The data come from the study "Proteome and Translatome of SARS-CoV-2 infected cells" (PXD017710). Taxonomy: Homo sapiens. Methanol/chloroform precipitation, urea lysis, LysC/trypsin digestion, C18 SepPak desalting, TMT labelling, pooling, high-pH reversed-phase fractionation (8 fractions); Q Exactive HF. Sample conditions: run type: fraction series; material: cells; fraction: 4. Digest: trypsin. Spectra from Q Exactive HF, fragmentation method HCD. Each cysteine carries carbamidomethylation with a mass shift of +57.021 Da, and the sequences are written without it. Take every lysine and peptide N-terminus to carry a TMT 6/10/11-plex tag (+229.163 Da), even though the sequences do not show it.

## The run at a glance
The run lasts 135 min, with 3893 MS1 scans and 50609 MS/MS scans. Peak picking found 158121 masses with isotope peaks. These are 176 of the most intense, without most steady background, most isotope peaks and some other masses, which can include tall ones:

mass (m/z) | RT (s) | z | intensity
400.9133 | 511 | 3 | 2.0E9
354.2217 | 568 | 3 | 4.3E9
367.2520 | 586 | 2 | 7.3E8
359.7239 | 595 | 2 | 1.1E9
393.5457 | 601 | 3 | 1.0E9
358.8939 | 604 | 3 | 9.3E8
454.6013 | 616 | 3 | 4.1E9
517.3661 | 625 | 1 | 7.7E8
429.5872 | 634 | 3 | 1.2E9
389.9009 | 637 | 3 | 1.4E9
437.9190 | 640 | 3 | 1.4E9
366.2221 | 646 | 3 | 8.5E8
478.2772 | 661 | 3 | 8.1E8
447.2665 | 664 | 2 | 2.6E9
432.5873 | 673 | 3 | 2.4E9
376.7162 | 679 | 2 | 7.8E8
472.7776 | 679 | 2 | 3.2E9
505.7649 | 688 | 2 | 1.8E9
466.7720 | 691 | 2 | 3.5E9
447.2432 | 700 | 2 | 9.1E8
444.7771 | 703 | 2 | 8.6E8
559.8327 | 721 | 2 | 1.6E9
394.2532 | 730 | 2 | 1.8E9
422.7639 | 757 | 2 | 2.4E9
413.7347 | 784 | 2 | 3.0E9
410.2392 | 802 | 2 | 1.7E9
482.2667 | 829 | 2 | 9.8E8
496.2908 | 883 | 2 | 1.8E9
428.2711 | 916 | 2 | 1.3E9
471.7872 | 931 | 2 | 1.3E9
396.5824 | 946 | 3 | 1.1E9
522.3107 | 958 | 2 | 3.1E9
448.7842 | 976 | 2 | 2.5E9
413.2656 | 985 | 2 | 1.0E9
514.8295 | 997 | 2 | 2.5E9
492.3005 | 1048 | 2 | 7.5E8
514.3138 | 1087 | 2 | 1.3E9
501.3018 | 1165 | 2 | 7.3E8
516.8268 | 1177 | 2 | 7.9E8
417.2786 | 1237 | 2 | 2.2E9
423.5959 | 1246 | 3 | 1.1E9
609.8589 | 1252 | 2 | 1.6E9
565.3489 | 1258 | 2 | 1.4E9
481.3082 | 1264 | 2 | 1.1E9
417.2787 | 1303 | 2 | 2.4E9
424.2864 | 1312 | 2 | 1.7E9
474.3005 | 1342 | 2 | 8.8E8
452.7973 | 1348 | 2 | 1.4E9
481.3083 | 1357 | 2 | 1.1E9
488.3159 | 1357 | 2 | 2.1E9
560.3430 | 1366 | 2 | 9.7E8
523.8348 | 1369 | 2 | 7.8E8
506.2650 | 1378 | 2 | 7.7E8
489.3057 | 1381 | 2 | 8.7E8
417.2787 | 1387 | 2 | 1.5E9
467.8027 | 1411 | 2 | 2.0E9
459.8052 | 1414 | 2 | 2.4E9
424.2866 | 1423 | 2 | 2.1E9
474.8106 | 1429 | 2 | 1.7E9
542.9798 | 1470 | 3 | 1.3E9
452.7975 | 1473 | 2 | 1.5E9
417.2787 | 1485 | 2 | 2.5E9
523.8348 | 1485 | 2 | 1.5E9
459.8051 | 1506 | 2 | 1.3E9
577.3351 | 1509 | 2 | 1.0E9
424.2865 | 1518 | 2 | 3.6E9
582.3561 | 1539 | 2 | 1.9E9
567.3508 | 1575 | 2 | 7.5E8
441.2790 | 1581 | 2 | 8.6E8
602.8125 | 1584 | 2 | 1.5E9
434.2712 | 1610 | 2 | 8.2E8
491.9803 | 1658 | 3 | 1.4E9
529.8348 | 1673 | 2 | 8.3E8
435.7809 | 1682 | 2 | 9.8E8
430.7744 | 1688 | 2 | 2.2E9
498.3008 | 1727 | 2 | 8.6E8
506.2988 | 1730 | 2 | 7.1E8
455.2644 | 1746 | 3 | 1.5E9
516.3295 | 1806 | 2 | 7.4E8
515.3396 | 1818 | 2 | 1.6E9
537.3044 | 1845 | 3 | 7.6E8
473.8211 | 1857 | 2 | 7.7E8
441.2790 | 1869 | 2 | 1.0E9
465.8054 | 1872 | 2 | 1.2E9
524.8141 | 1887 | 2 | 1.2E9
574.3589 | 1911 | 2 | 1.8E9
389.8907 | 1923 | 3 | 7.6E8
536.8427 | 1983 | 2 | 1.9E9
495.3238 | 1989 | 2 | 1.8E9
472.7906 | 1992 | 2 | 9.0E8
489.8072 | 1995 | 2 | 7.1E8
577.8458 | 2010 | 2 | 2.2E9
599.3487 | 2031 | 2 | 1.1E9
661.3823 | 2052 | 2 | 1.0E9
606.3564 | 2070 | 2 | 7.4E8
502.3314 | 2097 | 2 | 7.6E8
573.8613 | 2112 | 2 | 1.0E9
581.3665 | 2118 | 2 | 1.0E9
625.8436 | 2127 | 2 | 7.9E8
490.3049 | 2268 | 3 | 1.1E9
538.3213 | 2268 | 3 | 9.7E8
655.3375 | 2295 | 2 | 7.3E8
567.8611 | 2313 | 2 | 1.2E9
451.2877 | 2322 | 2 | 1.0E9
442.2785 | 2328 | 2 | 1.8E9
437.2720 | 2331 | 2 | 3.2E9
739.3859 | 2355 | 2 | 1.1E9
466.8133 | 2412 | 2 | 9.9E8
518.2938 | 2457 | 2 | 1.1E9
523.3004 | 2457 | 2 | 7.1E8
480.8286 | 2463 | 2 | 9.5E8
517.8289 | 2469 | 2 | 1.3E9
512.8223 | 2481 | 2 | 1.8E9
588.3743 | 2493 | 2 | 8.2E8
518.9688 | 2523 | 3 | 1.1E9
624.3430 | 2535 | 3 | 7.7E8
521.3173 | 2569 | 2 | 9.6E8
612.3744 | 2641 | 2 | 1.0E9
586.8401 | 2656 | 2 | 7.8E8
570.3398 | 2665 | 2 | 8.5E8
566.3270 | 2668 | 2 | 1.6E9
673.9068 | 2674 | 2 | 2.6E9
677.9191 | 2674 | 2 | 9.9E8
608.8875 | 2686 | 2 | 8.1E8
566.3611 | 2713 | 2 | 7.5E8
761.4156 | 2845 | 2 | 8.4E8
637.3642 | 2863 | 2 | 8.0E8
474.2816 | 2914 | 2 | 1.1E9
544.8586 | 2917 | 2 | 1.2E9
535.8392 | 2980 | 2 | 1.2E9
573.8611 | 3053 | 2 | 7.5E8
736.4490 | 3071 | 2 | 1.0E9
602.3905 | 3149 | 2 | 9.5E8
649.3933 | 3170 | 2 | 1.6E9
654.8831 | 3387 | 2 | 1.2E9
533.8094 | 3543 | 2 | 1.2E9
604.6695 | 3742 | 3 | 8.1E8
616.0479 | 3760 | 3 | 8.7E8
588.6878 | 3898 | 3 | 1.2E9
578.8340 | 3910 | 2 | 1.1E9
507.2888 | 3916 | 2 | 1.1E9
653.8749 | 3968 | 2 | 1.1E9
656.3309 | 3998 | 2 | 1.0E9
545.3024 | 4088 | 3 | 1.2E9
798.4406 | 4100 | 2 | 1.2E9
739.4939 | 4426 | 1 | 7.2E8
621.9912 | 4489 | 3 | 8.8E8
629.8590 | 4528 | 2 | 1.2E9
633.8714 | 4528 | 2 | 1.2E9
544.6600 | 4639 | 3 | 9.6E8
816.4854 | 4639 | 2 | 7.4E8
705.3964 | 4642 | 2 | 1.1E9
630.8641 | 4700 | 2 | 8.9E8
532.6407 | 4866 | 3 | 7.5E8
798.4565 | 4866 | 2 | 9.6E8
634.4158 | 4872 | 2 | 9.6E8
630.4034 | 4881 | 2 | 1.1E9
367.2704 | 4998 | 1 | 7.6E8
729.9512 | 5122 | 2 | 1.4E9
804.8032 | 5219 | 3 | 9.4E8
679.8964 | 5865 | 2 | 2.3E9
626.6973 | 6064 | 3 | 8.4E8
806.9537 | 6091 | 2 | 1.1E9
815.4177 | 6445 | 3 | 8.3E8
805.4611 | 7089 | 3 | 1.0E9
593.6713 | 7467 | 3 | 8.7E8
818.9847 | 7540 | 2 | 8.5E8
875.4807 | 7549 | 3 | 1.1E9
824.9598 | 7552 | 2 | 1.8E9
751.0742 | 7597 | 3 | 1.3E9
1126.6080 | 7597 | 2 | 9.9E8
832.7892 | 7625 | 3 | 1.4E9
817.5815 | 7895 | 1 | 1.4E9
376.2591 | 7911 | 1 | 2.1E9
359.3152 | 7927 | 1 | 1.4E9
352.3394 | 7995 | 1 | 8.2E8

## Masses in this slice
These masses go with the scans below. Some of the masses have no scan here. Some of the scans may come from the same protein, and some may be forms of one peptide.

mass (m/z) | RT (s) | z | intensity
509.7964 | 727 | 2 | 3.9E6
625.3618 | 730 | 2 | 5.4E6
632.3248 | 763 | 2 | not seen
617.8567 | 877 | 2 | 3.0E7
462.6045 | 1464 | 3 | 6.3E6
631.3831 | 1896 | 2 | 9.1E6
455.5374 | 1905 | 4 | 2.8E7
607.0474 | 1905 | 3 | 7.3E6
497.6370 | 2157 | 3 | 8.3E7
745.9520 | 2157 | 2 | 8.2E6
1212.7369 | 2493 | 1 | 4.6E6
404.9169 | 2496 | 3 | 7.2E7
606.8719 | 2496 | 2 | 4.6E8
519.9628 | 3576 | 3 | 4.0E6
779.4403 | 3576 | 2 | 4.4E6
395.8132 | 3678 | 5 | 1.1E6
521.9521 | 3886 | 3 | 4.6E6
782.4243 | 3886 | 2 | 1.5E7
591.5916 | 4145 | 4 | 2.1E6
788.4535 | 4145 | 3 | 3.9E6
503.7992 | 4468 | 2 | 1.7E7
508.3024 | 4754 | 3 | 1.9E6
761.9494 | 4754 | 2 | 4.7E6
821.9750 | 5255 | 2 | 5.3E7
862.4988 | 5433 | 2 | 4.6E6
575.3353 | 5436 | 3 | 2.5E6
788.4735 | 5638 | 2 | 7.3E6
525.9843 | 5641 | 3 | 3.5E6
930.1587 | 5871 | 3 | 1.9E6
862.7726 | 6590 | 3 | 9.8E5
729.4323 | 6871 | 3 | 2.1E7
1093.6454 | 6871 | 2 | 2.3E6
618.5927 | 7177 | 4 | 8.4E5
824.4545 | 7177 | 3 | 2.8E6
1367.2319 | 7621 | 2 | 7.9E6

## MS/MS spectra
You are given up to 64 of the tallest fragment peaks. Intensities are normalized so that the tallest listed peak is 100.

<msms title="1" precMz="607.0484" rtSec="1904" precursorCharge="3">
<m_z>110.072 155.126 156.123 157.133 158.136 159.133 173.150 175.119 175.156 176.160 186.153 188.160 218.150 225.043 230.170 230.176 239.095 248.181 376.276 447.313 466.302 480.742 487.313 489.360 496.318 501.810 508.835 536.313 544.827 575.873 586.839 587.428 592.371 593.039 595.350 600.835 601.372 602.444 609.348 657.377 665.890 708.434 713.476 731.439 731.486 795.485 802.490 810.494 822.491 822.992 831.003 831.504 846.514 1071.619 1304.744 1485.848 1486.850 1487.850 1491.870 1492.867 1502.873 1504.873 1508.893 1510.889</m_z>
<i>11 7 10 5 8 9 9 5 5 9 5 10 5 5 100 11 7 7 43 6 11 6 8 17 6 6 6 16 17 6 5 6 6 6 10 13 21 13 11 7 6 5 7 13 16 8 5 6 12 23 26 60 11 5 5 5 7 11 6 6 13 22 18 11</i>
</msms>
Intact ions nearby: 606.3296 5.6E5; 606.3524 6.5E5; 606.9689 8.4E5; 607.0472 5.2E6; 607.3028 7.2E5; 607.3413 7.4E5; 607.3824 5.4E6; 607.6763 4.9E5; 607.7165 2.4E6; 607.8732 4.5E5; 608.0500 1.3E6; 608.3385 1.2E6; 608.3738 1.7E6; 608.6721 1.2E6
What each peak is:
m/z 376.276: y1+ +K
m/z 489.360: y2+ +L
m/z 602.444: y3+ +L
m/z 731.486: y4+ +E
m/z 846.514: y5+ +D
m/z 501.810: y6++ +R
m/z 587.428: b1+ +K
m/z 487.313: b4++ +TER
m/z 544.827: b5++ +D
m/z 609.348: b6++ +E
m/z 665.890: b7++ +L
m/z 713.476: y4-H2O+
m/z 1071.619: b5-NH3+
m/z 536.313: b5-NH3++
m/z 600.835: b6-NH3++
m/z 657.377: b7-NH3++
m/z 601.372: parent-NH3+++
m/z 230.170: intact tag
Candidates, best first:
1. KTERDELLK | 0.99
From: Programmed cell death 6-interacting protein (PDCD6IP, Q8WUM4)

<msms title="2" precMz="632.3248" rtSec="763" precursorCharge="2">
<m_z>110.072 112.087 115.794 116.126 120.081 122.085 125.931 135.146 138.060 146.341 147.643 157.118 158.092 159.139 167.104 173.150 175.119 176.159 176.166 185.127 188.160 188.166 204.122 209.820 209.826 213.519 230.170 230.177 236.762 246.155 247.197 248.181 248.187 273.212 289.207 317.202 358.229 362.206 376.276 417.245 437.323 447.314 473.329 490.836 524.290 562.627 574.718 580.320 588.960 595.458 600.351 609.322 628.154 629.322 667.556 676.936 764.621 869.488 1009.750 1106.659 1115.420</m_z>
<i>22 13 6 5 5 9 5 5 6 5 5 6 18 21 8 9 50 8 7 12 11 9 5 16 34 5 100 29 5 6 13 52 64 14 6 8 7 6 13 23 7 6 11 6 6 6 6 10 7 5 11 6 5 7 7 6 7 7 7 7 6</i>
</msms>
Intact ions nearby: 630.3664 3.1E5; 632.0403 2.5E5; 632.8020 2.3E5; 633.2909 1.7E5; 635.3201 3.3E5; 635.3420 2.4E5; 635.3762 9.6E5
What each peak is: nothing assigned
Candidates, best first: no confident match

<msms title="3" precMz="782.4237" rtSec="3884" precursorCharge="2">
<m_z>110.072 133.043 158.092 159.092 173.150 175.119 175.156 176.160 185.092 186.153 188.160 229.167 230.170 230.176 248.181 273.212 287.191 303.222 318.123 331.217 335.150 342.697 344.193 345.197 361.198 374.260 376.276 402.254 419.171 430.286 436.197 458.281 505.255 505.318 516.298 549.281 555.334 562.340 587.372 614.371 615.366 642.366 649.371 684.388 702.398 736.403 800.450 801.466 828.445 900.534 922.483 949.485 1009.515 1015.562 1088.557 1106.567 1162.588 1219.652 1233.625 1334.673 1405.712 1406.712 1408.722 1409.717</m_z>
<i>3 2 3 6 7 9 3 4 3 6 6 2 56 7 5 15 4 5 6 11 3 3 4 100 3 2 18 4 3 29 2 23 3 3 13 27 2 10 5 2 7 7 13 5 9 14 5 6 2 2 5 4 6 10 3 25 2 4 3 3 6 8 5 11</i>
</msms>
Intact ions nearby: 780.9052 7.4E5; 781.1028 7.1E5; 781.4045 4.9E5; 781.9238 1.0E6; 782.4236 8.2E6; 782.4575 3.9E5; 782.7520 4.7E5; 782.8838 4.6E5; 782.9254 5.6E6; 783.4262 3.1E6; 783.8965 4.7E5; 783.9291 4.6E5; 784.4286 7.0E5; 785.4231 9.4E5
What each peak is:
m/z 376.276: y1+ +K
m/z 505.318: y2+ +E
m/z 562.340: y3+ +G
m/z 649.371: y4+ +S
m/z 736.403: y5+ +S
m/z 922.483: y6+ +W
m/z 1009.515: y7+ +S
m/z 1106.567: y8+ +P
m/z 1219.652: y9+ +I
m/z 345.197: b1+ +D
m/z 458.281: b2+ +I
m/z 555.334: b3+ +P
m/z 642.366: b4+ +S
m/z 828.445: b5+ +W
m/z 1088.557: y8-H2O+
m/z 430.286: a2+
m/z 614.371: a4+
m/z 800.450: a5+
m/z 185.092: int PS
m/z 159.092: W immonium
m/z 230.170: intact tag
Candidates, best first:
1. DIPSWSSGEK | 0.99
From: A-kinase anchor protein 7 isoforms alpha and beta (AKAP7, O43687)

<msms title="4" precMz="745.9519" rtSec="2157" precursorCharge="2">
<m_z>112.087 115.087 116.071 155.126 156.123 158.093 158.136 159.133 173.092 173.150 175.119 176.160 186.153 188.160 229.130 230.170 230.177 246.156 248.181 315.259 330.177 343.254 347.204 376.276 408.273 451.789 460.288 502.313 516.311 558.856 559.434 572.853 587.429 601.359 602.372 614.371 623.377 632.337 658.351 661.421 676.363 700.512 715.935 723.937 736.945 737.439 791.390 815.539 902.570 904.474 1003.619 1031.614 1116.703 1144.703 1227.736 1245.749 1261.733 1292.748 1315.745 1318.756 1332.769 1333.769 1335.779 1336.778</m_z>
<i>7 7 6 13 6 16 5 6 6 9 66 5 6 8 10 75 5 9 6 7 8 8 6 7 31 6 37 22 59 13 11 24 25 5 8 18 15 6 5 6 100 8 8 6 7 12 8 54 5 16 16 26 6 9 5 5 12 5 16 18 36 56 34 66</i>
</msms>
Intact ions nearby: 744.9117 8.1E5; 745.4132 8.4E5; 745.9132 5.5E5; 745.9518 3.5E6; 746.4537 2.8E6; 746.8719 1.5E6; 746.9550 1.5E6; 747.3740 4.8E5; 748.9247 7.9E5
What each peak is:
m/z 175.119: y1+ +R
m/z 246.156: y2+ +A
m/z 347.204: y3+ +T
m/z 460.288: y4+ +L
m/z 676.363: y6+ +SE
m/z 791.390: y7+ +D
m/z 904.474: y8+ +L
m/z 587.429: b1+ +K
m/z 700.512: b2+ +L
m/z 815.539: b3+ +D
m/z 902.570: b4+ +S
m/z 451.789: b4++
m/z 1031.614: b5+ +E
m/z 516.311: b5++
m/z 1144.703: b6+ +L
m/z 572.853: b6++
m/z 1245.749: b7+ +T
m/z 623.377: b7++
m/z 158.093: y1-NH3+
m/z 229.130: y2-NH3+
m/z 330.177: y3-NH3+
m/z 658.351: y6-H2O+
m/z 1227.736: b7-H2O+
m/z 614.371: b7-H2O++
m/z 559.434: a1+
m/z 1003.619: a5+
m/z 1116.703: a6+
m/z 736.945: parent-H2O++
m/z 737.439: parent-NH3++
m/z 173.092: int TA
m/z 112.087: R-NH3 immonium
m/z 230.170: intact tag
Candidates, best first:
1. KLDSELTAR | 0.99
From: Protein diaphanous homolog 1 (DIAPH1, O60610)

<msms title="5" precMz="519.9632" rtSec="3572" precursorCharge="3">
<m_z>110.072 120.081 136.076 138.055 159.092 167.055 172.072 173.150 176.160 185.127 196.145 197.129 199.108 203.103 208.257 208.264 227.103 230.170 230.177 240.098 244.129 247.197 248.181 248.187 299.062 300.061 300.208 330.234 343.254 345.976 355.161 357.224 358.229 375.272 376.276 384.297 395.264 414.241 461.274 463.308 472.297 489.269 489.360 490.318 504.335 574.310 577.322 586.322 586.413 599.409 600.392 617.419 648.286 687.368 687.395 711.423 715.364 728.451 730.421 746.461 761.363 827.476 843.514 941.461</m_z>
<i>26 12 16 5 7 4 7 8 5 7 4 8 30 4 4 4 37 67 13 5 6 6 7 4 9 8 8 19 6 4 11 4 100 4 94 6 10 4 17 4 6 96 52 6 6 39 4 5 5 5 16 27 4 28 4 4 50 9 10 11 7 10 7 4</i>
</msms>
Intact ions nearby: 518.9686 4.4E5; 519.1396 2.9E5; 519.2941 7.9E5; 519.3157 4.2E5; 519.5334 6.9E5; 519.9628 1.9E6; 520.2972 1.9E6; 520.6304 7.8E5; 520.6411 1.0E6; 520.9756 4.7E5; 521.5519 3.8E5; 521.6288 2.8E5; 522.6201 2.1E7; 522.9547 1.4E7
What each peak is:
m/z 376.276: y1+ +K
m/z 489.360: y2+ +L
m/z 617.419: y3+ +Q
m/z 746.461: y4+ +E
m/z 843.514: y5+ +P
m/z 358.229: b1+ +Q
m/z 489.269: b2+ +M
m/z 586.322: b3+ +P
m/z 715.364: b4+ +E
m/z 941.461: b6+ +PE
m/z 599.409: y3-H2O+
m/z 600.392: y3-NH3+
m/z 728.451: y4-H2O+
m/z 330.234: a1+
m/z 461.274: a2+
m/z 687.368: a4+
m/z 199.108: int PE-CO
m/z 227.103: int PE
m/z 355.161: int PEQ
m/z 230.170: intact tag
Candidates, best first:
1. QMPEPEQLK | 0.99
From: Protein diaphanous homolog 1 (DIAPH1, O60610)

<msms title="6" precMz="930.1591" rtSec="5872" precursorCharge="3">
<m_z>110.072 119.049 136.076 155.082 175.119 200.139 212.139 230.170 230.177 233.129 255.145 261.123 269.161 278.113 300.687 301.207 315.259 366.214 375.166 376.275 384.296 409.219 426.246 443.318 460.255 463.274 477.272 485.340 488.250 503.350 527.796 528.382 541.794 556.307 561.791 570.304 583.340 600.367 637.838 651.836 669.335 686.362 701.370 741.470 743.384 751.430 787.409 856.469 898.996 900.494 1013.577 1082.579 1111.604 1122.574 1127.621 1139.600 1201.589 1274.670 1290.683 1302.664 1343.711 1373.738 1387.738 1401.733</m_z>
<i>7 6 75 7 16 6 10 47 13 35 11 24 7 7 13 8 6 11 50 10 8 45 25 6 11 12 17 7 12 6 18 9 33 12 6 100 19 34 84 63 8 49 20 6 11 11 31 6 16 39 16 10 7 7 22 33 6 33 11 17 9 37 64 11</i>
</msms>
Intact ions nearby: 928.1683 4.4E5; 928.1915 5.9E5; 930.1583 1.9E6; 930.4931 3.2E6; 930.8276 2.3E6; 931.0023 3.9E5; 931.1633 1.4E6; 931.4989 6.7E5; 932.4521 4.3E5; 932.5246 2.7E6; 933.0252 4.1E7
What each peak is:
m/z 175.119: y1+ +R
m/z 426.246: y4+ +PGP
m/z 686.362: y6+ +PY
m/z 787.409: y7+ +T
m/z 900.494: y8+ +L
m/z 1013.577: y9+ +I
m/z 1127.621: y10+ +N
m/z 1290.683: y11+ +Y
m/z 1387.738: y12+ +P
m/z 485.340: b2+ +VR
m/z 600.367: b3+ +D
m/z 300.687: b3++
m/z 477.272: b7++
m/z 1082.579: b8+ +E
m/z 541.794: b8++
m/z 1139.600: b9+ +G
m/z 570.304: b9++
m/z 1302.664: b10+ +Y
m/z 651.836: b10++
m/z 1401.733: b11+ +V
m/z 701.370: b11++
m/z 255.145: y2-NH3+
m/z 409.219: y4-NH3+
m/z 669.335: y6-NH3+
m/z 583.340: b3-NH3+
m/z 751.430: b5-NH3+
m/z 1122.574: b9-NH3+
m/z 561.791: b9-NH3++
m/z 1111.604: a9+
m/z 1274.670: a10+
m/z 1373.738: a11+
m/z 155.082: int PG
m/z 233.129: int PY-CO
m/z 261.123: int PY
m/z 278.113: int YN
m/z 375.166: int PYN
m/z 488.250: int PYNI
m/z 136.076: Y immonium
m/z 230.170: intact tag
Candidates, best first:
1. VRDPAGQEGYVPYNILTPYPGPR | 0.99
From: Epidermal growth factor receptor kinase substrate 8-like protein 1 (EPS8L1, Q8TE68)

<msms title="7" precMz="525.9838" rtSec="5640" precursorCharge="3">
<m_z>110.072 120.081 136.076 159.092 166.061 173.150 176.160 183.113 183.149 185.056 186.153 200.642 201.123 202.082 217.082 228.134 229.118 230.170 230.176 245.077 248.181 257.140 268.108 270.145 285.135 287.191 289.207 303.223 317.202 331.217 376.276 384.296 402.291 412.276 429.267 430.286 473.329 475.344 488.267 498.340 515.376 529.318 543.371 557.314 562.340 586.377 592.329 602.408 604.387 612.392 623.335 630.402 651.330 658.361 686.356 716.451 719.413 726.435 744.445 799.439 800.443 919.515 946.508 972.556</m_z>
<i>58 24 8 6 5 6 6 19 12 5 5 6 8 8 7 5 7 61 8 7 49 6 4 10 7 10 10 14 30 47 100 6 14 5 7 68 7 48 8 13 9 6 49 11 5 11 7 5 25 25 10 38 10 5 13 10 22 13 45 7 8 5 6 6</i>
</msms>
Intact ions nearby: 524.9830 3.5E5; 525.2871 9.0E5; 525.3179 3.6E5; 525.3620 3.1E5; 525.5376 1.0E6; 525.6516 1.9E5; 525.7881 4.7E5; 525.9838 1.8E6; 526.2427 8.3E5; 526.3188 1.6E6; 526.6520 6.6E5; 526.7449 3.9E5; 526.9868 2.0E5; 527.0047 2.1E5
What each peak is:
m/z 376.276: y1+ +K
m/z 475.344: y2+ +V
m/z 604.387: y3+ +E
m/z 719.413: y4+ +D
m/z 317.202: b1+ +S
m/z 430.286: b2+ +L
m/z 543.371: b3+ +L
m/z 630.402: b4+ +S
m/z 744.445: b5+ +N
m/z 972.556: b7+ +LD
m/z 586.377: y3-H2O+
m/z 412.276: b2-H2O+
m/z 612.392: b4-H2O+
m/z 726.435: b5-H2O+
m/z 289.207: a1+
m/z 402.291: a2+
m/z 515.376: a3+
m/z 602.408: a4+
m/z 716.451: a5+
m/z 183.113: int LS-H2O
m/z 201.123: int LS
m/z 202.082: int SN
m/z 217.082: int DE-CO
m/z 228.134: int NL
m/z 229.118: int LD
m/z 245.077: int DE
m/z 230.170: intact tag
Candidates, best first:
1. SLLSNLDEVK | 0.99
From: Programmed cell death 6-interacting protein (PDCD6IP, Q8WUM4)

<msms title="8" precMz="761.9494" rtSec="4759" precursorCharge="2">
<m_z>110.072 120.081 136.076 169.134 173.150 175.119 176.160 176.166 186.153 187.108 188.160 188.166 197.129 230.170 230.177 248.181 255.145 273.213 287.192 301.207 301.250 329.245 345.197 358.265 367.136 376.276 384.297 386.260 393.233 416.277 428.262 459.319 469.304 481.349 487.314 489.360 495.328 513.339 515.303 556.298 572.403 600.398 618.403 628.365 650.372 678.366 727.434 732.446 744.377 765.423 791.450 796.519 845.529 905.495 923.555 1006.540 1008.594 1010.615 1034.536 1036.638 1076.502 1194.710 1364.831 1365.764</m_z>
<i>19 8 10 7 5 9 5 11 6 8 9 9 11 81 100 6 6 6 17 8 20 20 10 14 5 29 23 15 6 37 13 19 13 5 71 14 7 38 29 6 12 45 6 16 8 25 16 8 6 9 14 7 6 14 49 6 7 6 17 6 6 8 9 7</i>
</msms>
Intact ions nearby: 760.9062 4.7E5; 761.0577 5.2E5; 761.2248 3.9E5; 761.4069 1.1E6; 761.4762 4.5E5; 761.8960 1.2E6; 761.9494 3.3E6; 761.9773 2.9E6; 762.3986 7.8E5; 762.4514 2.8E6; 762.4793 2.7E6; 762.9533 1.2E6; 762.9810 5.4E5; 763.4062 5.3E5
What each peak is:
m/z 376.276: y1+ +K
m/z 489.360: y2+ +I
m/z 618.403: y3+ +E
m/z 732.446: y4+ +N
m/z 845.529: y5+ +L
m/z 1008.594: y6+ +Y
m/z 287.192: b1+ +G
m/z 386.260: b2+ +V
m/z 515.303: b3+ +Q(+0.98)
m/z 678.366: b4+ +Y
m/z 791.450: b5+ +L
m/z 905.495: b6+ +N
m/z 1034.536: b7+ +E
m/z 600.398: y3-H2O+
m/z 358.265: a2+
m/z 650.372: a4+
m/z 1006.540: a7+
m/z 136.076: Y immonium
m/z 230.170: intact tag
Candidates, best first:
1. GVQ(+0.98)YLNEIK | 0.99
From: Elongation factor 2 (EEF2, P13639)

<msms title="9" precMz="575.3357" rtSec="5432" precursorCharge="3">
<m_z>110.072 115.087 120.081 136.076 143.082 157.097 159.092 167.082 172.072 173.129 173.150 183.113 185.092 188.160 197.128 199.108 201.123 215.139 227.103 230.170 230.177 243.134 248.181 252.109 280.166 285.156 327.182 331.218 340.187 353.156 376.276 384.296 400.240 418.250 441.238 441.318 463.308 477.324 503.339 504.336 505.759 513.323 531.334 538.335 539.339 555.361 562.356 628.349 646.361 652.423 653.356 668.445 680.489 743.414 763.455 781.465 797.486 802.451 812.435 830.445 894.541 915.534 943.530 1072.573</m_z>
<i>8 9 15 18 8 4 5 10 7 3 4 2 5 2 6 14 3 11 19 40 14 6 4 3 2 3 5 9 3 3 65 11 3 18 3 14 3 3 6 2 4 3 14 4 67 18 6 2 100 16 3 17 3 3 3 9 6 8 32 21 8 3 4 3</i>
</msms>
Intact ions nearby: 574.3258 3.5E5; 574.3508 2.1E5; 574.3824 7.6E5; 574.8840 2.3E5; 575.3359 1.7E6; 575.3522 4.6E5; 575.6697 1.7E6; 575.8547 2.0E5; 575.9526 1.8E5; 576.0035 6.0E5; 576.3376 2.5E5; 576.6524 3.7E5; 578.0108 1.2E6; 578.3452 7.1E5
What each peak is:
m/z 376.276: y1+ +K
m/z 539.339: y2+ +Y
m/z 652.423: y3+ +I
m/z 781.465: y4+ +E
m/z 331.218: b1+ +T
m/z 418.250: b2+ +S
m/z 531.334: b3+ +L
m/z 646.361: b4+ +D
m/z 743.414: b5+ +P
m/z 830.445: b6+ +S
m/z 943.530: b7+ +L
m/z 1072.573: b8+ +E
m/z 763.455: y4-H2O+
m/z 400.240: b2-H2O+
m/z 513.323: b3-H2O+
m/z 628.349: b4-H2O+
m/z 812.435: b6-H2O+
m/z 503.339: a3+
m/z 802.451: a6+
m/z 915.534: a7+
m/z 157.097: int PS-CO
m/z 167.082: int PS-H2O
m/z 173.129: int SL-CO
m/z 183.113: int SL-H2O
m/z 185.092: int PS
m/z 201.123: int SL
m/z 215.139: int LE-CO
m/z 243.134: int LE
m/z 136.076: Y immonium
m/z 230.170: intact tag
Candidates, best first:
1. TSLDPSLEIYK | 0.99
From: Coiled-coil domain-containing protein 134 (CCDC134, Q9H6E4)

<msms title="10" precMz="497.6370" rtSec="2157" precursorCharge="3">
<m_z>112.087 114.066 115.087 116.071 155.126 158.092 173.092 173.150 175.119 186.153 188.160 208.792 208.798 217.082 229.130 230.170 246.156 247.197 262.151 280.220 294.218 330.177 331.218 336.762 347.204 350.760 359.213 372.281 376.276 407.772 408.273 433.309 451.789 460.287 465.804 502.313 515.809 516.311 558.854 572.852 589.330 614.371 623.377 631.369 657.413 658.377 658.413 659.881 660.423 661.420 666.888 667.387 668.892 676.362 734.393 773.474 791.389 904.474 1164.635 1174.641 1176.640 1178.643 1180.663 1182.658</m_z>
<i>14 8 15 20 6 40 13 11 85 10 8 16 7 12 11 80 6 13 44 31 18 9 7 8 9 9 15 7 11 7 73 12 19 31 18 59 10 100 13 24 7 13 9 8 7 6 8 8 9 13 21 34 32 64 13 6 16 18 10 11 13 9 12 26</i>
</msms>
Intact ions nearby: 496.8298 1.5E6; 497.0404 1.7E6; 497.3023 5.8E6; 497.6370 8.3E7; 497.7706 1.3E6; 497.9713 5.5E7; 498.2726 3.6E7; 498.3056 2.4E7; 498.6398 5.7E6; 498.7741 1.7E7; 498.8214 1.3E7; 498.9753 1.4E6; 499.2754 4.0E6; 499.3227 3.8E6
Same neutral mass as scan 4, at another charge and at about the same time. Shared peaks include scan 4's b7++, y1+, y2+, y3+, y4+, y6+, y7+ and y8+.
What each peak is:
m/z 175.119: y1+ +R
m/z 246.156: y2+ +A
m/z 347.204: y3+ +T
m/z 460.287: y4+ +L
m/z 589.330: y5+ +E
m/z 676.362: y6+ +S
m/z 791.389: y7+ +D
m/z 904.474: y8+ +L
m/z 294.218: b1++ +K
m/z 350.760: b2++ +L
m/z 408.273: b3++ +D
m/z 451.789: b4++ +S
m/z 516.311: b5++ +E
m/z 572.852: b6++ +L
m/z 623.377: b7++ +T
m/z 158.092: y1-NH3+
m/z 229.130: y2-NH3+
m/z 330.177: y3-NH3+
m/z 614.371: b7-H2O++
m/z 173.092: int TA
m/z 217.082: int SE
m/z 112.087: R-NH3 immonium
m/z 230.170: intact tag
Candidates, best first:
1. KLDSELTAR | 0.99
From: Protein diaphanous homolog 1 (DIAPH1, O60610)

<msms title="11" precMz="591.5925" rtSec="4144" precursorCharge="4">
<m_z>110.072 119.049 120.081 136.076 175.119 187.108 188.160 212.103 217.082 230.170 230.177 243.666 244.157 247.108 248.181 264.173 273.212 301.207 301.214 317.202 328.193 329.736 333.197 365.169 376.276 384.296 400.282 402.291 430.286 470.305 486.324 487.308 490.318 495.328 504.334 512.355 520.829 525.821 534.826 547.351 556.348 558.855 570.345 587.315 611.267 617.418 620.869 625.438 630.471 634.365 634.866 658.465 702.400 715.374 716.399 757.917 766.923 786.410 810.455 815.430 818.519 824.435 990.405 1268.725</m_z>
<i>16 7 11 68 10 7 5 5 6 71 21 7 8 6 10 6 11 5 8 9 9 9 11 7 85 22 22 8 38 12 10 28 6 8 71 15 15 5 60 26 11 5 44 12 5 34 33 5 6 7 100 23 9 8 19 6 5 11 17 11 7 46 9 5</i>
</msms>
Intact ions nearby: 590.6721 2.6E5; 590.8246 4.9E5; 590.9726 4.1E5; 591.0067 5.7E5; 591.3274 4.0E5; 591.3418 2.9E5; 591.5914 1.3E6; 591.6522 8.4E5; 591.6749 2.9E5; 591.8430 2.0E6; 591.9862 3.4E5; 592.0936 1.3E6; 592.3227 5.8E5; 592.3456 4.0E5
What each peak is:
m/z 376.276: y1+ +K
m/z 504.334: y2+ +Q
m/z 617.418: y3+ +L
m/z 301.207: b1+ +A
m/z 658.465: b2+ +K
m/z 329.736: b2++
m/z 470.305: b5++ +PPS
m/z 534.826: b6++ +E
m/z 570.345: b7++ +A
m/z 1268.725: b8+ +E
m/z 634.866: b8++
m/z 716.399: b9++ +Y
m/z 766.923: b10++ +T
m/z 824.435: b11++ +D
m/z 486.324: y2-H2O+
m/z 487.308: y2-NH3+
m/z 244.157: y2-NH3++
m/z 525.821: b6-H2O++
m/z 757.917: b10-H2O++
m/z 815.430: b11-H2O++
m/z 273.212: a1+
m/z 630.471: a2+
m/z 217.082: int SE
m/z 611.267: int PPSEAE
m/z 136.076: Y immonium
m/z 230.170: intact tag
Candidates, best first:
1. AKPPSEAEYTDVLQK | 0.99
From: Epidermal growth factor receptor kinase substrate 8-like protein 1 (EPS8L1, Q8TE68)

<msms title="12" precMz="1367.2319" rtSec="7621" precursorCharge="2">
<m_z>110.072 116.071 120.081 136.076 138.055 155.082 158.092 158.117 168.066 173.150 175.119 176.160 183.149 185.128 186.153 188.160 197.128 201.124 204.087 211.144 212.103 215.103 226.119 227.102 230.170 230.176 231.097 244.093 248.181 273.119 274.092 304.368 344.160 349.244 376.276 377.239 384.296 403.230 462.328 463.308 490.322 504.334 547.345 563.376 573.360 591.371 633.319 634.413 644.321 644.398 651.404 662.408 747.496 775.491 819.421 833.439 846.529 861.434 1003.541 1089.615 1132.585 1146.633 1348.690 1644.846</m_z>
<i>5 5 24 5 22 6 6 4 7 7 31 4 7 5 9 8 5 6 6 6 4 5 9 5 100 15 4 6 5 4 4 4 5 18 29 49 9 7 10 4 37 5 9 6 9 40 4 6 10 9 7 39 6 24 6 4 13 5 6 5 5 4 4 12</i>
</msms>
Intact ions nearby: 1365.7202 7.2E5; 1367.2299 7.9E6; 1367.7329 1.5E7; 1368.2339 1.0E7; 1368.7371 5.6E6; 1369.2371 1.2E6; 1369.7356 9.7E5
What each peak is:
m/z 175.119: y1+ +R
m/z 403.230: y3+ +LD
m/z 633.319: y5+ +TE
m/z 819.421: y7+ +SV
m/z 1003.541: y9+ +AL
m/z 1132.585: y10+ +E
m/z 1644.846: y15+
m/z 377.239: b1+ +F
m/z 490.322: b2+ +L
m/z 591.371: b3+ +T
m/z 662.408: b4+ +A
m/z 775.491: b5+ +L
m/z 846.529: b6+ +A
m/z 1089.615: b8+ +QD
m/z 1146.633: b9+ +G
m/z 158.092: y1-NH3+
m/z 273.119: y2-NH3+
m/z 573.360: b3-H2O+
m/z 644.398: b4-H2O+
m/z 349.244: a1+
m/z 462.328: a2+
m/z 563.376: a3+
m/z 634.413: a4+
m/z 747.496: a5+
m/z 185.128: int AL
m/z 201.124: int LS
m/z 231.097: int TE
m/z 244.093: int QD
m/z 120.081: F immonium
m/z 230.170: intact tag
Candidates, best first:
1. FLTALAQDGVINEEALSVTELDR | 0.99
From: Programmed cell death 6-interacting protein (PDCD6IP, Q8WUM4)

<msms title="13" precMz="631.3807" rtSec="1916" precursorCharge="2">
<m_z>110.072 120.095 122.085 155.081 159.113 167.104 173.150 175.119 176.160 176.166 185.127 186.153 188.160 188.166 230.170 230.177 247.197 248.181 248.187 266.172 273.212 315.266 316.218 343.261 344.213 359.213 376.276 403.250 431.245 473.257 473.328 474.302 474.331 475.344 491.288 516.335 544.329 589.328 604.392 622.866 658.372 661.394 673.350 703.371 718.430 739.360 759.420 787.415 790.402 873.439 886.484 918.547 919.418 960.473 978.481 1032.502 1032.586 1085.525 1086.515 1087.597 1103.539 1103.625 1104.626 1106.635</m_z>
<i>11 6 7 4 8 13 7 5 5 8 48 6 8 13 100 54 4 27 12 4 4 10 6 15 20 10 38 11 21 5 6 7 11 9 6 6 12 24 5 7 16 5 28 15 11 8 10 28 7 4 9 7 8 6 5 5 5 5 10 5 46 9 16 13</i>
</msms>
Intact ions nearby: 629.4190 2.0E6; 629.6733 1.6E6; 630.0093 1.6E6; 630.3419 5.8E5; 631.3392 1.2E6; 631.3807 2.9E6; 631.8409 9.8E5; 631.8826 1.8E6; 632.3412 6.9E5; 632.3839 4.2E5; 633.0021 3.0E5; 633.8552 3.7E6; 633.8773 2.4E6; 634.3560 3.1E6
What each peak is:
m/z 376.276: y1+ +K
m/z 475.344: y2+ +V
m/z 604.392: y3+ +E
m/z 718.430: y4+ +N
m/z 918.547: y6+ +SL
m/z 344.213: b1+ +N
m/z 431.245: b2+ +S
m/z 544.329: b3+ +L
m/z 658.372: b4+ +N
m/z 787.415: b5+ +E
m/z 886.484: b6+ +V
m/z 316.218: a1+
m/z 403.250: a2+
m/z 516.335: a3+
m/z 759.420: a5+
m/z 622.866: parent-NH3++
m/z 230.170: intact tag
Candidates, best first:
1. NSLNEVK | 0.99
From: Cap-specific mRNA (nucleoside-2'-O-)-methyltransferase 2 (CMTR2, Q8IYT2)

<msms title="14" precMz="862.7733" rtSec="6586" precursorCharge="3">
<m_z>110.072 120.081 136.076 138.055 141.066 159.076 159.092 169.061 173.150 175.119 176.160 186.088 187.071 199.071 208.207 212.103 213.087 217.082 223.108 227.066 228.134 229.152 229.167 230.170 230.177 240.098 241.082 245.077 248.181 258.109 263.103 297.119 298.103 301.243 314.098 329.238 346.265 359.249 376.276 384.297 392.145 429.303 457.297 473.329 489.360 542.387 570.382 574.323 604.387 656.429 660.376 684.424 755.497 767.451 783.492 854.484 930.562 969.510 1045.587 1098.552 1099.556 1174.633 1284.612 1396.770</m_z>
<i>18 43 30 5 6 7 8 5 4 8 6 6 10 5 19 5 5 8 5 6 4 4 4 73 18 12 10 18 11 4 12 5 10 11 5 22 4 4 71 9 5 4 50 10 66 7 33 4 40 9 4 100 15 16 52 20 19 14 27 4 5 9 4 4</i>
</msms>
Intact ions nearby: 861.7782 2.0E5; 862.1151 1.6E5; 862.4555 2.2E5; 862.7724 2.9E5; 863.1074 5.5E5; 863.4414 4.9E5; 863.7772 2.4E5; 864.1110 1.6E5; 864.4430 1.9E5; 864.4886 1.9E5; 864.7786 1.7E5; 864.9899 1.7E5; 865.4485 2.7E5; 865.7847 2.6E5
What each peak is:
m/z 376.276: y1+ +K
m/z 489.360: y2+ +L
m/z 604.387: y3+ +D
m/z 767.451: y4+ +Y
m/z 854.484: y5+ +S
m/z 969.510: y6+ +D
m/z 1098.552: y7+ +E
m/z 1284.612: y9+ +GE
m/z 329.238: b1+ +V
m/z 457.297: b2+ +Q
m/z 570.382: b3+ +L
m/z 684.424: b4+ +N
m/z 783.492: b5+ +V
m/z 930.562: b6+ +F
m/z 1045.587: b7+ +D
m/z 1174.633: b8+ +E
m/z 359.249: y1-NH3+
m/z 301.243: a1+
m/z 429.303: a2+
m/z 542.387: a3+
m/z 656.429: a4+
m/z 755.497: a5+
m/z 159.076: int GE-CO
m/z 169.061: int GE-H2O
m/z 186.088: int QG
m/z 187.071: int GE
m/z 217.082: int DE-CO
m/z 227.066: int DE-H2O
m/z 228.134: int LN
m/z 240.098: int EQ-H2O
m/z 245.077: int DE
m/z 258.109: int EQ
m/z 263.103: int FD
m/z 392.145: int FDE
m/z 120.081: F immonium
m/z 136.076: Y immonium
m/z 230.170: intact tag
m/z 1099.556: y7+ iso1
Candidates, best first:
1. VQLNVFDEQGEEDSYDLK | 0.99
From: Protein diaphanous homolog 1 (DIAPH1, O60610)

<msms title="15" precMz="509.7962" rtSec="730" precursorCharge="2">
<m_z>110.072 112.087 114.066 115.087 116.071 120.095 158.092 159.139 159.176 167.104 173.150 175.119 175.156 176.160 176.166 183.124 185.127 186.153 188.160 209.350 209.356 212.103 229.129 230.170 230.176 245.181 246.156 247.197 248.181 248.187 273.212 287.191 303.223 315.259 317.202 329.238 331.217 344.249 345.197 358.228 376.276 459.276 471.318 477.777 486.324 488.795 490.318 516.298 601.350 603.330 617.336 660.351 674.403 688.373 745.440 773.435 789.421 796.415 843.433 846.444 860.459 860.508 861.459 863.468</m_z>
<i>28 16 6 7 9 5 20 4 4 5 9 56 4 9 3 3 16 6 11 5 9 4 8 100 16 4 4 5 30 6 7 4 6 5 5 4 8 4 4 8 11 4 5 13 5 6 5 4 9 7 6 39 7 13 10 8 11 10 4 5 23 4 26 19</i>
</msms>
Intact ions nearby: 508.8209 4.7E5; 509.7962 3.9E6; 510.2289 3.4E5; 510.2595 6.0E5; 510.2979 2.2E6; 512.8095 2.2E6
What each peak is:
m/z 175.119: y1+ +R
m/z 246.156: y2+ +A
m/z 617.336: y7+
m/z 688.373: y8+ +A
m/z 331.217: b1+ +T
m/z 459.276: b3+ +AG
m/z 516.298: b4+ +G
m/z 603.330: b5+ +S
m/z 660.351: b6+ +G
m/z 773.435: b7+ +L
m/z 158.092: y1-NH3+
m/z 229.129: y2-NH3+
m/z 303.223: a1+
m/z 745.440: a7+
m/z 112.087: R-NH3 immonium
m/z 230.170: intact tag
Candidates, best first:
1. TAGGSGLAR | 0.99
From: E3 ubiquitin-protein ligase TRIP12 (TRIP12, Q14669)

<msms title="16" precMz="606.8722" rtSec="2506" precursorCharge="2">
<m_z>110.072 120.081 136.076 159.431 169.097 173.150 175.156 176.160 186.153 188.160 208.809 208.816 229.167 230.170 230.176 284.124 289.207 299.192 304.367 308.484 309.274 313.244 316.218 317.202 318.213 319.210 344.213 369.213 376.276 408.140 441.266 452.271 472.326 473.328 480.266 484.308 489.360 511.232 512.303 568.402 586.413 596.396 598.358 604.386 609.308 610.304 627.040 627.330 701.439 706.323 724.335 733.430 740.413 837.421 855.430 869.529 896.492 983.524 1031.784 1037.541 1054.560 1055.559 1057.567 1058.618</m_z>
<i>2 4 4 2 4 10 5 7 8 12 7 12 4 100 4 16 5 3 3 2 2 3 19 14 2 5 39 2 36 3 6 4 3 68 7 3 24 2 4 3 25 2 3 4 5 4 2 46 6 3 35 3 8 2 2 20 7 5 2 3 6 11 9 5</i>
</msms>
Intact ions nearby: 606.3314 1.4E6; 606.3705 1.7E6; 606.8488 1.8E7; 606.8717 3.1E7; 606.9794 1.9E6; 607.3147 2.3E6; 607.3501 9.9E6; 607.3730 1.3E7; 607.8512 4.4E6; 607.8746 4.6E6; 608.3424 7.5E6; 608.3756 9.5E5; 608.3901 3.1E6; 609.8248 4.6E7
What each peak is:
m/z 376.276: y1+ +K
m/z 473.328: y2+ +P
m/z 586.413: y3+ +L
m/z 701.439: y4+ +D
m/z 869.529: y6+ +PA
m/z 344.213: b1+ +N
m/z 441.266: b2+ +P
m/z 512.303: b3+ +A
m/z 627.330: b4+ +D
m/z 740.413: b5+ +L
m/z 568.402: y3-H2O+
m/z 610.304: b4-NH3+
m/z 316.218: a1+
m/z 484.308: a3+
m/z 598.358: parent-NH3++
m/z 169.097: int PA
m/z 284.124: int PAD
m/z 230.170: intact tag
Candidates, best first:
1. NPADLPK | 0.99
From: Elongation factor 2 (EEF2, P13639)

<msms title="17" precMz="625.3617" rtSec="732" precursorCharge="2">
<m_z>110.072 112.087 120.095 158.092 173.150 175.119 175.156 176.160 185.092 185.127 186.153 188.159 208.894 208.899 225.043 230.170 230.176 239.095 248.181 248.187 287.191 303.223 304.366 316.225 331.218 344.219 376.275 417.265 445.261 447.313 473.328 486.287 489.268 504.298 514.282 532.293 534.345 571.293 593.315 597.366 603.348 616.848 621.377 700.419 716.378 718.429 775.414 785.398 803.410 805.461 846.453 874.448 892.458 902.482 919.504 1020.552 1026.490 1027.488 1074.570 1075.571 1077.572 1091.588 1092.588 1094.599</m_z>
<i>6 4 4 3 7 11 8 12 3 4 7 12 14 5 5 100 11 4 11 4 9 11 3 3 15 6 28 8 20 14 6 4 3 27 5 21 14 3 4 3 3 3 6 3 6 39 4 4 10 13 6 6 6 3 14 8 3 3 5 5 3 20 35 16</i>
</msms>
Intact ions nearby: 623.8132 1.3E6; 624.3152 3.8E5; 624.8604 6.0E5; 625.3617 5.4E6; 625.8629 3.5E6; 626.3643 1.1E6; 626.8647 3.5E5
What each peak is:
m/z 376.275: y1+ +K
m/z 447.313: y2+ +A
m/z 534.345: y3+ +S
m/z 621.377: y4+ +S
m/z 718.429: y5+ +P
m/z 805.461: y6+ +S
m/z 919.504: y7+ +N
m/z 331.218: b1+ +T
m/z 445.261: b2+ +N
m/z 532.293: b3+ +S
m/z 716.378: b5+ +PS
m/z 803.410: b6+ +S
m/z 874.448: b7+ +A
m/z 700.419: y5-H2O+
m/z 902.482: y7-NH3+
m/z 514.282: b3-H2O+
m/z 785.398: b6-H2O+
m/z 303.223: a1+
m/z 417.265: a2+
m/z 504.298: a3+
m/z 775.414: a6+
m/z 846.453: a7+
m/z 616.848: parent-NH3++
m/z 185.092: int SP
m/z 230.170: intact tag
Candidates, best first:
1. TNSPSSAK | 0.99
From: E3 ubiquitin-protein ligase TRIP12 (TRIP12, Q14669)

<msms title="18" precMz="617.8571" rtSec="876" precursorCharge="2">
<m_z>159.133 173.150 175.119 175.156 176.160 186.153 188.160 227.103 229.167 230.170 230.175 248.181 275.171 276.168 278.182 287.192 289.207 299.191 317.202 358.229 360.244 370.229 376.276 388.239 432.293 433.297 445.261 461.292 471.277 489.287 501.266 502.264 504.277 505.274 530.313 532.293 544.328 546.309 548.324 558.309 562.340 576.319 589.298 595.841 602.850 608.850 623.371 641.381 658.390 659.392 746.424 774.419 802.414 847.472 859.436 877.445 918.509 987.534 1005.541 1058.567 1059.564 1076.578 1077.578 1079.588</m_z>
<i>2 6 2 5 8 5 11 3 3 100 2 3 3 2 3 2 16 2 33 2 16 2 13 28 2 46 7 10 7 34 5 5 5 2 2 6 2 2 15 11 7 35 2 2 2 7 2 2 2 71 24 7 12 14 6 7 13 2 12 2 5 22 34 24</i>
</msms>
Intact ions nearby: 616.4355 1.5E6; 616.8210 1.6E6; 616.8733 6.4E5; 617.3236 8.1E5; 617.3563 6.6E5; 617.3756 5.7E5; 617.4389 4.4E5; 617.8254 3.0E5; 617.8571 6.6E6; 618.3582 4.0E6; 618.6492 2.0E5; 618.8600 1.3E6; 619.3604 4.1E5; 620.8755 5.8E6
What each peak is:
m/z 376.276: y1+ +K
m/z 433.297: y2+ +G
m/z 562.340: y3+ +E
m/z 659.392: y4+ +P
m/z 746.424: y5+ +S
m/z 847.472: y6+ +T
m/z 918.509: y7+ +A
m/z 317.202: b1+ +S
m/z 388.239: b2+ +A
m/z 489.287: b3+ +T
m/z 576.319: b4+ +S
m/z 802.414: b6+ +PE
m/z 859.436: b7+ +G
m/z 544.328: y3-H2O+
m/z 641.381: y4-H2O+
m/z 370.229: b2-H2O+
m/z 471.277: b3-H2O+
m/z 558.309: b4-H2O+
m/z 289.207: a1+
m/z 360.244: a2+
m/z 461.292: a3+
m/z 548.324: a4+
m/z 774.419: a6+
m/z 608.850: parent-H2O++
m/z 227.103: int PE
m/z 230.170: intact tag
Candidates, best first:
1. SATSPEGK | 0.99
From: Elongation factor 2 (EEF2, P13639)

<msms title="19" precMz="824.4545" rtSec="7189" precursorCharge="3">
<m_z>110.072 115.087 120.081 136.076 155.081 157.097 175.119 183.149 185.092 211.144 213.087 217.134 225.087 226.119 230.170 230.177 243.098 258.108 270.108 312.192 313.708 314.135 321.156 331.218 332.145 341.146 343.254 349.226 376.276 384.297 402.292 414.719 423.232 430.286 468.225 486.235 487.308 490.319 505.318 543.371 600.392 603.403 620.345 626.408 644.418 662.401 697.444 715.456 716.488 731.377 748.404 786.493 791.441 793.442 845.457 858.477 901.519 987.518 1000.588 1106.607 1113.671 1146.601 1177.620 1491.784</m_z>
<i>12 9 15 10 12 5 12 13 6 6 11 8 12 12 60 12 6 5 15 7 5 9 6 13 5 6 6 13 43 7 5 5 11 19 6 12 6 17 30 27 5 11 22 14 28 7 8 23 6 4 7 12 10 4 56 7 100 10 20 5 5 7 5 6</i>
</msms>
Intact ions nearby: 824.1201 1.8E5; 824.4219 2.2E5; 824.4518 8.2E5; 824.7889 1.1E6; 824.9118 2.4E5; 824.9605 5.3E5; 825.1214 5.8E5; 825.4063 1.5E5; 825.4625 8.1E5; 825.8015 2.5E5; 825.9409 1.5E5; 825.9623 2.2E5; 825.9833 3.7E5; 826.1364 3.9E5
What each peak is:
m/z 376.276: y1+ +K
m/z 505.318: y2+ +E
m/z 620.345: y3+ +D
m/z 748.404: y4+ +Q
m/z 845.457: y5+ +P
m/z 423.232: y5++
m/z 1146.601: y8+ +GPF
m/z 331.218: b1+ +T
m/z 430.286: b2+ +V
m/z 543.371: b3+ +L
m/z 644.418: b4+ +T
m/z 715.456: b5+ +A
m/z 786.493: b6+ +A
m/z 901.519: b7+ +D
m/z 1000.588: b8+ +V
m/z 1113.671: b9+ +L
m/z 487.308: y2-H2O+
m/z 731.377: y4-NH3+
m/z 414.719: y5-NH3++
m/z 626.408: b4-H2O+
m/z 697.444: b5-H2O+
m/z 402.292: a2+
m/z 155.081: int GP
m/z 183.149: int LP-CO
m/z 185.092: int PD-CO
m/z 211.144: int LP
m/z 213.087: int PD
m/z 226.119: int PQ
m/z 258.108: int AAD
m/z 270.108: int PDG
m/z 341.146: int PQD
m/z 120.081: F immonium
m/z 230.170: intact tag
Candidates, best first:
1. TVLTAADVLPDGPFPQDEK | 0.99
From: Coiled-coil domain-containing protein 134 (CCDC134, Q9H6E4)
Likely interfering peptide: LEGLTDEINFLR (2+, m/z 824.96): y1+ 175.119, y5+ 662.401, y6+ 791.441, b6+ 858.477, b7+ 987.518, y10+ 1177.620

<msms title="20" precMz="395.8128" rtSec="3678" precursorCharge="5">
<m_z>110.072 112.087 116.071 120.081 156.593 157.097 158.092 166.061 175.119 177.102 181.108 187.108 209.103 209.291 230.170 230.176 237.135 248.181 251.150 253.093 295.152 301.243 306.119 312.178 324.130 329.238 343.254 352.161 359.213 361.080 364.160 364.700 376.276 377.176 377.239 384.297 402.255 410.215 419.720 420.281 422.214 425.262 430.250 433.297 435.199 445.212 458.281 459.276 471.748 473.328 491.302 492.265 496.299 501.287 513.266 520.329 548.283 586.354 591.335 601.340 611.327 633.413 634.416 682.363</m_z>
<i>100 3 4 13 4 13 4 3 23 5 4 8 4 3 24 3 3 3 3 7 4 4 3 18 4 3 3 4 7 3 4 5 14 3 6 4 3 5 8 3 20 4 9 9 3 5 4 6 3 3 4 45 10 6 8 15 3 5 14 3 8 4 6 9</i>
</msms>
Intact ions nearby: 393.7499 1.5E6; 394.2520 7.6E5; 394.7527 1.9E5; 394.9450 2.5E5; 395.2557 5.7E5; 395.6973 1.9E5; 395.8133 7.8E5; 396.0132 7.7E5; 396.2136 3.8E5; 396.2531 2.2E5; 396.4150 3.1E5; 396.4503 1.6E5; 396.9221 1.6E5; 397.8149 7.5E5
What each peak is:
m/z 175.119: y1+ +R
m/z 312.178: y2+ +H
m/z 156.593: y2++
m/z 425.262: y3+ +I
m/z 496.299: y4+ +A
m/z 611.327: y5+ +D
m/z 682.363: y6+ +A
m/z 410.215: y7++ +H
m/z 377.239: b1+ +F
m/z 492.265: b2+ +D
m/z 591.335: b3+ +V
m/z 364.700: b4++ +H
m/z 422.214: b5++ +D
m/z 471.748: b6++ +V
m/z 158.092: y1-NH3+
m/z 295.152: y2-NH3+
m/z 513.266: b7-H2O++
m/z 181.108: int HA-CO
m/z 209.103: int HA
m/z 237.135: int VH
m/z 251.150: int LH
m/z 253.093: int HD
m/z 324.130: int HAD
m/z 352.161: int DVH
m/z 110.072: H immonium
m/z 112.087: R-NH3 immonium
m/z 120.081: F immonium
m/z 230.170: intact tag
Candidates, best first:
1. FDVHDVTLHADAIHR | 0.99
From: Elongation factor 2 (EEF2, P13639)

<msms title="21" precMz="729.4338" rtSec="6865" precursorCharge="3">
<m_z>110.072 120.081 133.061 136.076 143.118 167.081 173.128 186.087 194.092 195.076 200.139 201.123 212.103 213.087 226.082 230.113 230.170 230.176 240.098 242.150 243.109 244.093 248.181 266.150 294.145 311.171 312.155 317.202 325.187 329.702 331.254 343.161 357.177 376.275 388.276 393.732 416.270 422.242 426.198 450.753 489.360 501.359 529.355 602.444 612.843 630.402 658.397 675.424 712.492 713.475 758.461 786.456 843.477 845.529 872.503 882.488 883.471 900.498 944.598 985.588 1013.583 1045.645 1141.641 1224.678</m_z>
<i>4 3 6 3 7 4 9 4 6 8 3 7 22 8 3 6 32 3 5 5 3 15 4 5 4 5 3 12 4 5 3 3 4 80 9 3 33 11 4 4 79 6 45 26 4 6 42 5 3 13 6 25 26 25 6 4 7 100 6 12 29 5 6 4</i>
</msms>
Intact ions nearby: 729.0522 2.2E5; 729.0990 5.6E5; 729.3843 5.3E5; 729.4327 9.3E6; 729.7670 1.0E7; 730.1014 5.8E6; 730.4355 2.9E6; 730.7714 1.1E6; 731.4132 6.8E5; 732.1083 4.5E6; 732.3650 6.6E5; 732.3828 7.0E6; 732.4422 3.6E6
What each peak is:
m/z 376.275: y1+ +K
m/z 489.360: y2+ +I
m/z 602.444: y3+ +L
m/z 845.529: y5+ +DQ
m/z 944.598: y6+ +V
m/z 1045.645: y7+ +T
m/z 317.202: b1+ +S
m/z 416.270: b2+ +V
m/z 529.355: b3+ +I
m/z 658.397: b4+ +E
m/z 786.456: b5+ +Q
m/z 843.477: b6+ +G
m/z 900.498: b7+ +G
m/z 1013.583: b8+ +I
m/z 1141.641: b9+ +Q
m/z 712.492: y4-H2O+
m/z 713.475: y4-NH3+
m/z 882.488: b7-H2O+
m/z 883.471: b7-NH3+
m/z 1224.678: b10-H2O+
m/z 388.276: a2+
m/z 501.359: a3+
m/z 630.402: a4+
m/z 758.461: a5+
m/z 872.503: a7+
m/z 985.588: a8+
m/z 173.128: int TV-CO
m/z 186.087: int QG
m/z 201.123: int TV
m/z 212.103: int QT-H2O
m/z 230.113: int QT
m/z 242.150: int IQ
m/z 243.109: int QGG
m/z 244.093: int DQ
m/z 343.161: int VDQ
m/z 357.177: int DQL
m/z 230.170: intact tag
Candidates, best first:
1. SVIEQGGIQTVDQLIK | 0.99
From: Programmed cell death 6-interacting protein (PDCD6IP, Q8WUM4)

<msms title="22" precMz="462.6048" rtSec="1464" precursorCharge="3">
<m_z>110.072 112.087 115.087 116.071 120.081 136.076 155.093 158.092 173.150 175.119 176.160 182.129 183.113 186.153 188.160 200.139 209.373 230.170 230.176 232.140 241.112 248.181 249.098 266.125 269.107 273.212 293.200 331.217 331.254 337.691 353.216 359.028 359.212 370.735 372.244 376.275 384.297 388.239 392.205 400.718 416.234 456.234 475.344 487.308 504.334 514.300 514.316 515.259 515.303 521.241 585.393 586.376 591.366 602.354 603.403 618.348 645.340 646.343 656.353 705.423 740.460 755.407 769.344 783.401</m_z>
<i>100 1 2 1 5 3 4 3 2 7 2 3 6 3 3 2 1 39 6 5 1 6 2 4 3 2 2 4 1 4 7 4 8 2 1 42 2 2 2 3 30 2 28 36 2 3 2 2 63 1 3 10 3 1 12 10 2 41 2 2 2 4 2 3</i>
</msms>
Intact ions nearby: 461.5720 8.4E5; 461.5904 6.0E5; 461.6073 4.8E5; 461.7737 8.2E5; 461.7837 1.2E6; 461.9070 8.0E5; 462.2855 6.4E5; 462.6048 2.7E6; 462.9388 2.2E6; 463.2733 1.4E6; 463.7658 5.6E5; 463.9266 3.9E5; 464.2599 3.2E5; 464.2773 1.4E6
What each peak is:
m/z 376.275: y1+ +K
m/z 475.344: y2+ +V
m/z 603.403: y3+ +Q
m/z 740.460: y4+ +H
m/z 370.735: y4++
m/z 514.300: y7++ +GVM
m/z 359.212: b1+ +E
m/z 416.234: b2+ +G
m/z 515.303: b3+ +V
m/z 646.343: b4+ +M
m/z 783.401: b5+ +H
m/z 392.205: b5++
m/z 456.234: b6++ +Q
m/z 585.393: y3-H2O+
m/z 586.376: y3-NH3+
m/z 331.217: a1+
m/z 388.239: a2+
m/z 487.308: a3+
m/z 618.348: a4+
m/z 755.407: a5+
m/z 241.112: int MH-CO
m/z 266.125: int HQ
m/z 269.107: int MH
m/z 110.072: H immonium
m/z 230.170: intact tag
Candidates, best first:
1. EGVMHQVK | 0.99
From: E3 ubiquitin-protein ligase TRIP12 (TRIP12, Q14669)

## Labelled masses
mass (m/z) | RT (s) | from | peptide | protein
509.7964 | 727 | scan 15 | TAGGSGLAR | TRIP12
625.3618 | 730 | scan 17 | TNSPSSAK | TRIP12
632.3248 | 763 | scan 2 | no label | -
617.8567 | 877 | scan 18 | SATSPEGK | EEF2
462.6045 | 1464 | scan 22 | EGVMHQVK | TRIP12
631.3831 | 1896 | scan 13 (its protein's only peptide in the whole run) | NSLNEVK | CMTR2 (rests on one peptide)
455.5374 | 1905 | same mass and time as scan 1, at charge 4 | KTERDELLK | PDCD6IP
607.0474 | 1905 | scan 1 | KTERDELLK | PDCD6IP
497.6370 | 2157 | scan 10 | KLDSELTAR | DIAPH1
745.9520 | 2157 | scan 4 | KLDSELTAR | DIAPH1
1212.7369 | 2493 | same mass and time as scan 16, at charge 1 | NPADLPK | EEF2
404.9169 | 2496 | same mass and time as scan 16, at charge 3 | NPADLPK | EEF2
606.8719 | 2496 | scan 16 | NPADLPK | EEF2
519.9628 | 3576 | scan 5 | QMPEPEQLK | DIAPH1
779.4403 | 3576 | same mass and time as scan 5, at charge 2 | QMPEPEQLK | DIAPH1
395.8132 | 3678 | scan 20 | FDVHDVTLHADAIHR | EEF2
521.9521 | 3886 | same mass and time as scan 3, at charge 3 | DIPSWSSGEK | AKAP7
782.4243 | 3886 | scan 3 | DIPSWSSGEK | AKAP7
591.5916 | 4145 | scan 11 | AKPPSEAEYTDVLQK | EPS8L1
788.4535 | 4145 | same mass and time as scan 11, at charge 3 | AKPPSEAEYTDVLQK | EPS8L1
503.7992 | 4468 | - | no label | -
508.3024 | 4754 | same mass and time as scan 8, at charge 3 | GVQ(+0.98)YLNEIK | EEF2
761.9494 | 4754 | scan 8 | GVQ(+0.98)YLNEIK | EEF2
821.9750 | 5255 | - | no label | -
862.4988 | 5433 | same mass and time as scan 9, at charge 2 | TSLDPSLEIYK | CCDC134
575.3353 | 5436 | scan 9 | TSLDPSLEIYK | CCDC134
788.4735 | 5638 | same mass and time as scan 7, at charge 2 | SLLSNLDEVK | PDCD6IP
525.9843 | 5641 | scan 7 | SLLSNLDEVK | PDCD6IP
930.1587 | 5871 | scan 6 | VRDPAGQEGYVPYNILTPYPGPR | EPS8L1
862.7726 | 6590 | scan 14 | VQLNVFDEQGEEDSYDLK | DIAPH1
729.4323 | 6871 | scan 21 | SVIEQGGIQTVDQLIK | PDCD6IP
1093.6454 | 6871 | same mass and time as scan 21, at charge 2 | SVIEQGGIQTVDQLIK | PDCD6IP
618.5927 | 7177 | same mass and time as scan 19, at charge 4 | TVLTAADVLPDGPFPQDEK | CCDC134
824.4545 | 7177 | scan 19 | TVLTAADVLPDGPFPQDEK | CCDC134
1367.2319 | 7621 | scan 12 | FLTALAQDGVINEEALSVTELDR | PDCD6IP

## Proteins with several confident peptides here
- Scans 1, 7, 12 and 21: 4 peptides of Programmed cell death 6-interacting protein (PDCD6IP, Q8WUM4). These scans cover residues 423-438, 554-563, 584-606 and 699-707 of its 868 residues.
- Scans 4, 5, 10 and 14: 3 peptides of Protein diaphanous homolog 1 (DIAPH1, O60610). These scans cover residues 360-377, 487-495 and 897-905 of its 1272 residues.
- Scans 6 and 11: 2 peptides of Epidermal growth factor receptor kinase substrate 8-like protein 1 (EPS8L1, Q8TE68). These scans cover residues 308-322 and 517-539 of its 723 residues.
- Scans 8, 16, 18 and 20: 4 peptides of Elongation factor 2 (EEF2, P13639). These scans cover residues 276-283, 513-519, 668-676 and 702-716 of its 858 residues.
- Scans 9 and 19: 2 peptides of Coiled-coil domain-containing protein 134 (CCDC134, Q9H6E4). These scans cover residues 26-36 and 82-100 of its 229 residues.
- Scans 15, 17 and 22: 3 peptides of E3 ubiquitin-protein ligase TRIP12 (TRIP12, Q14669). These scans cover residues 83-90, 924-931 and 1067-1075 of its 1992 residues.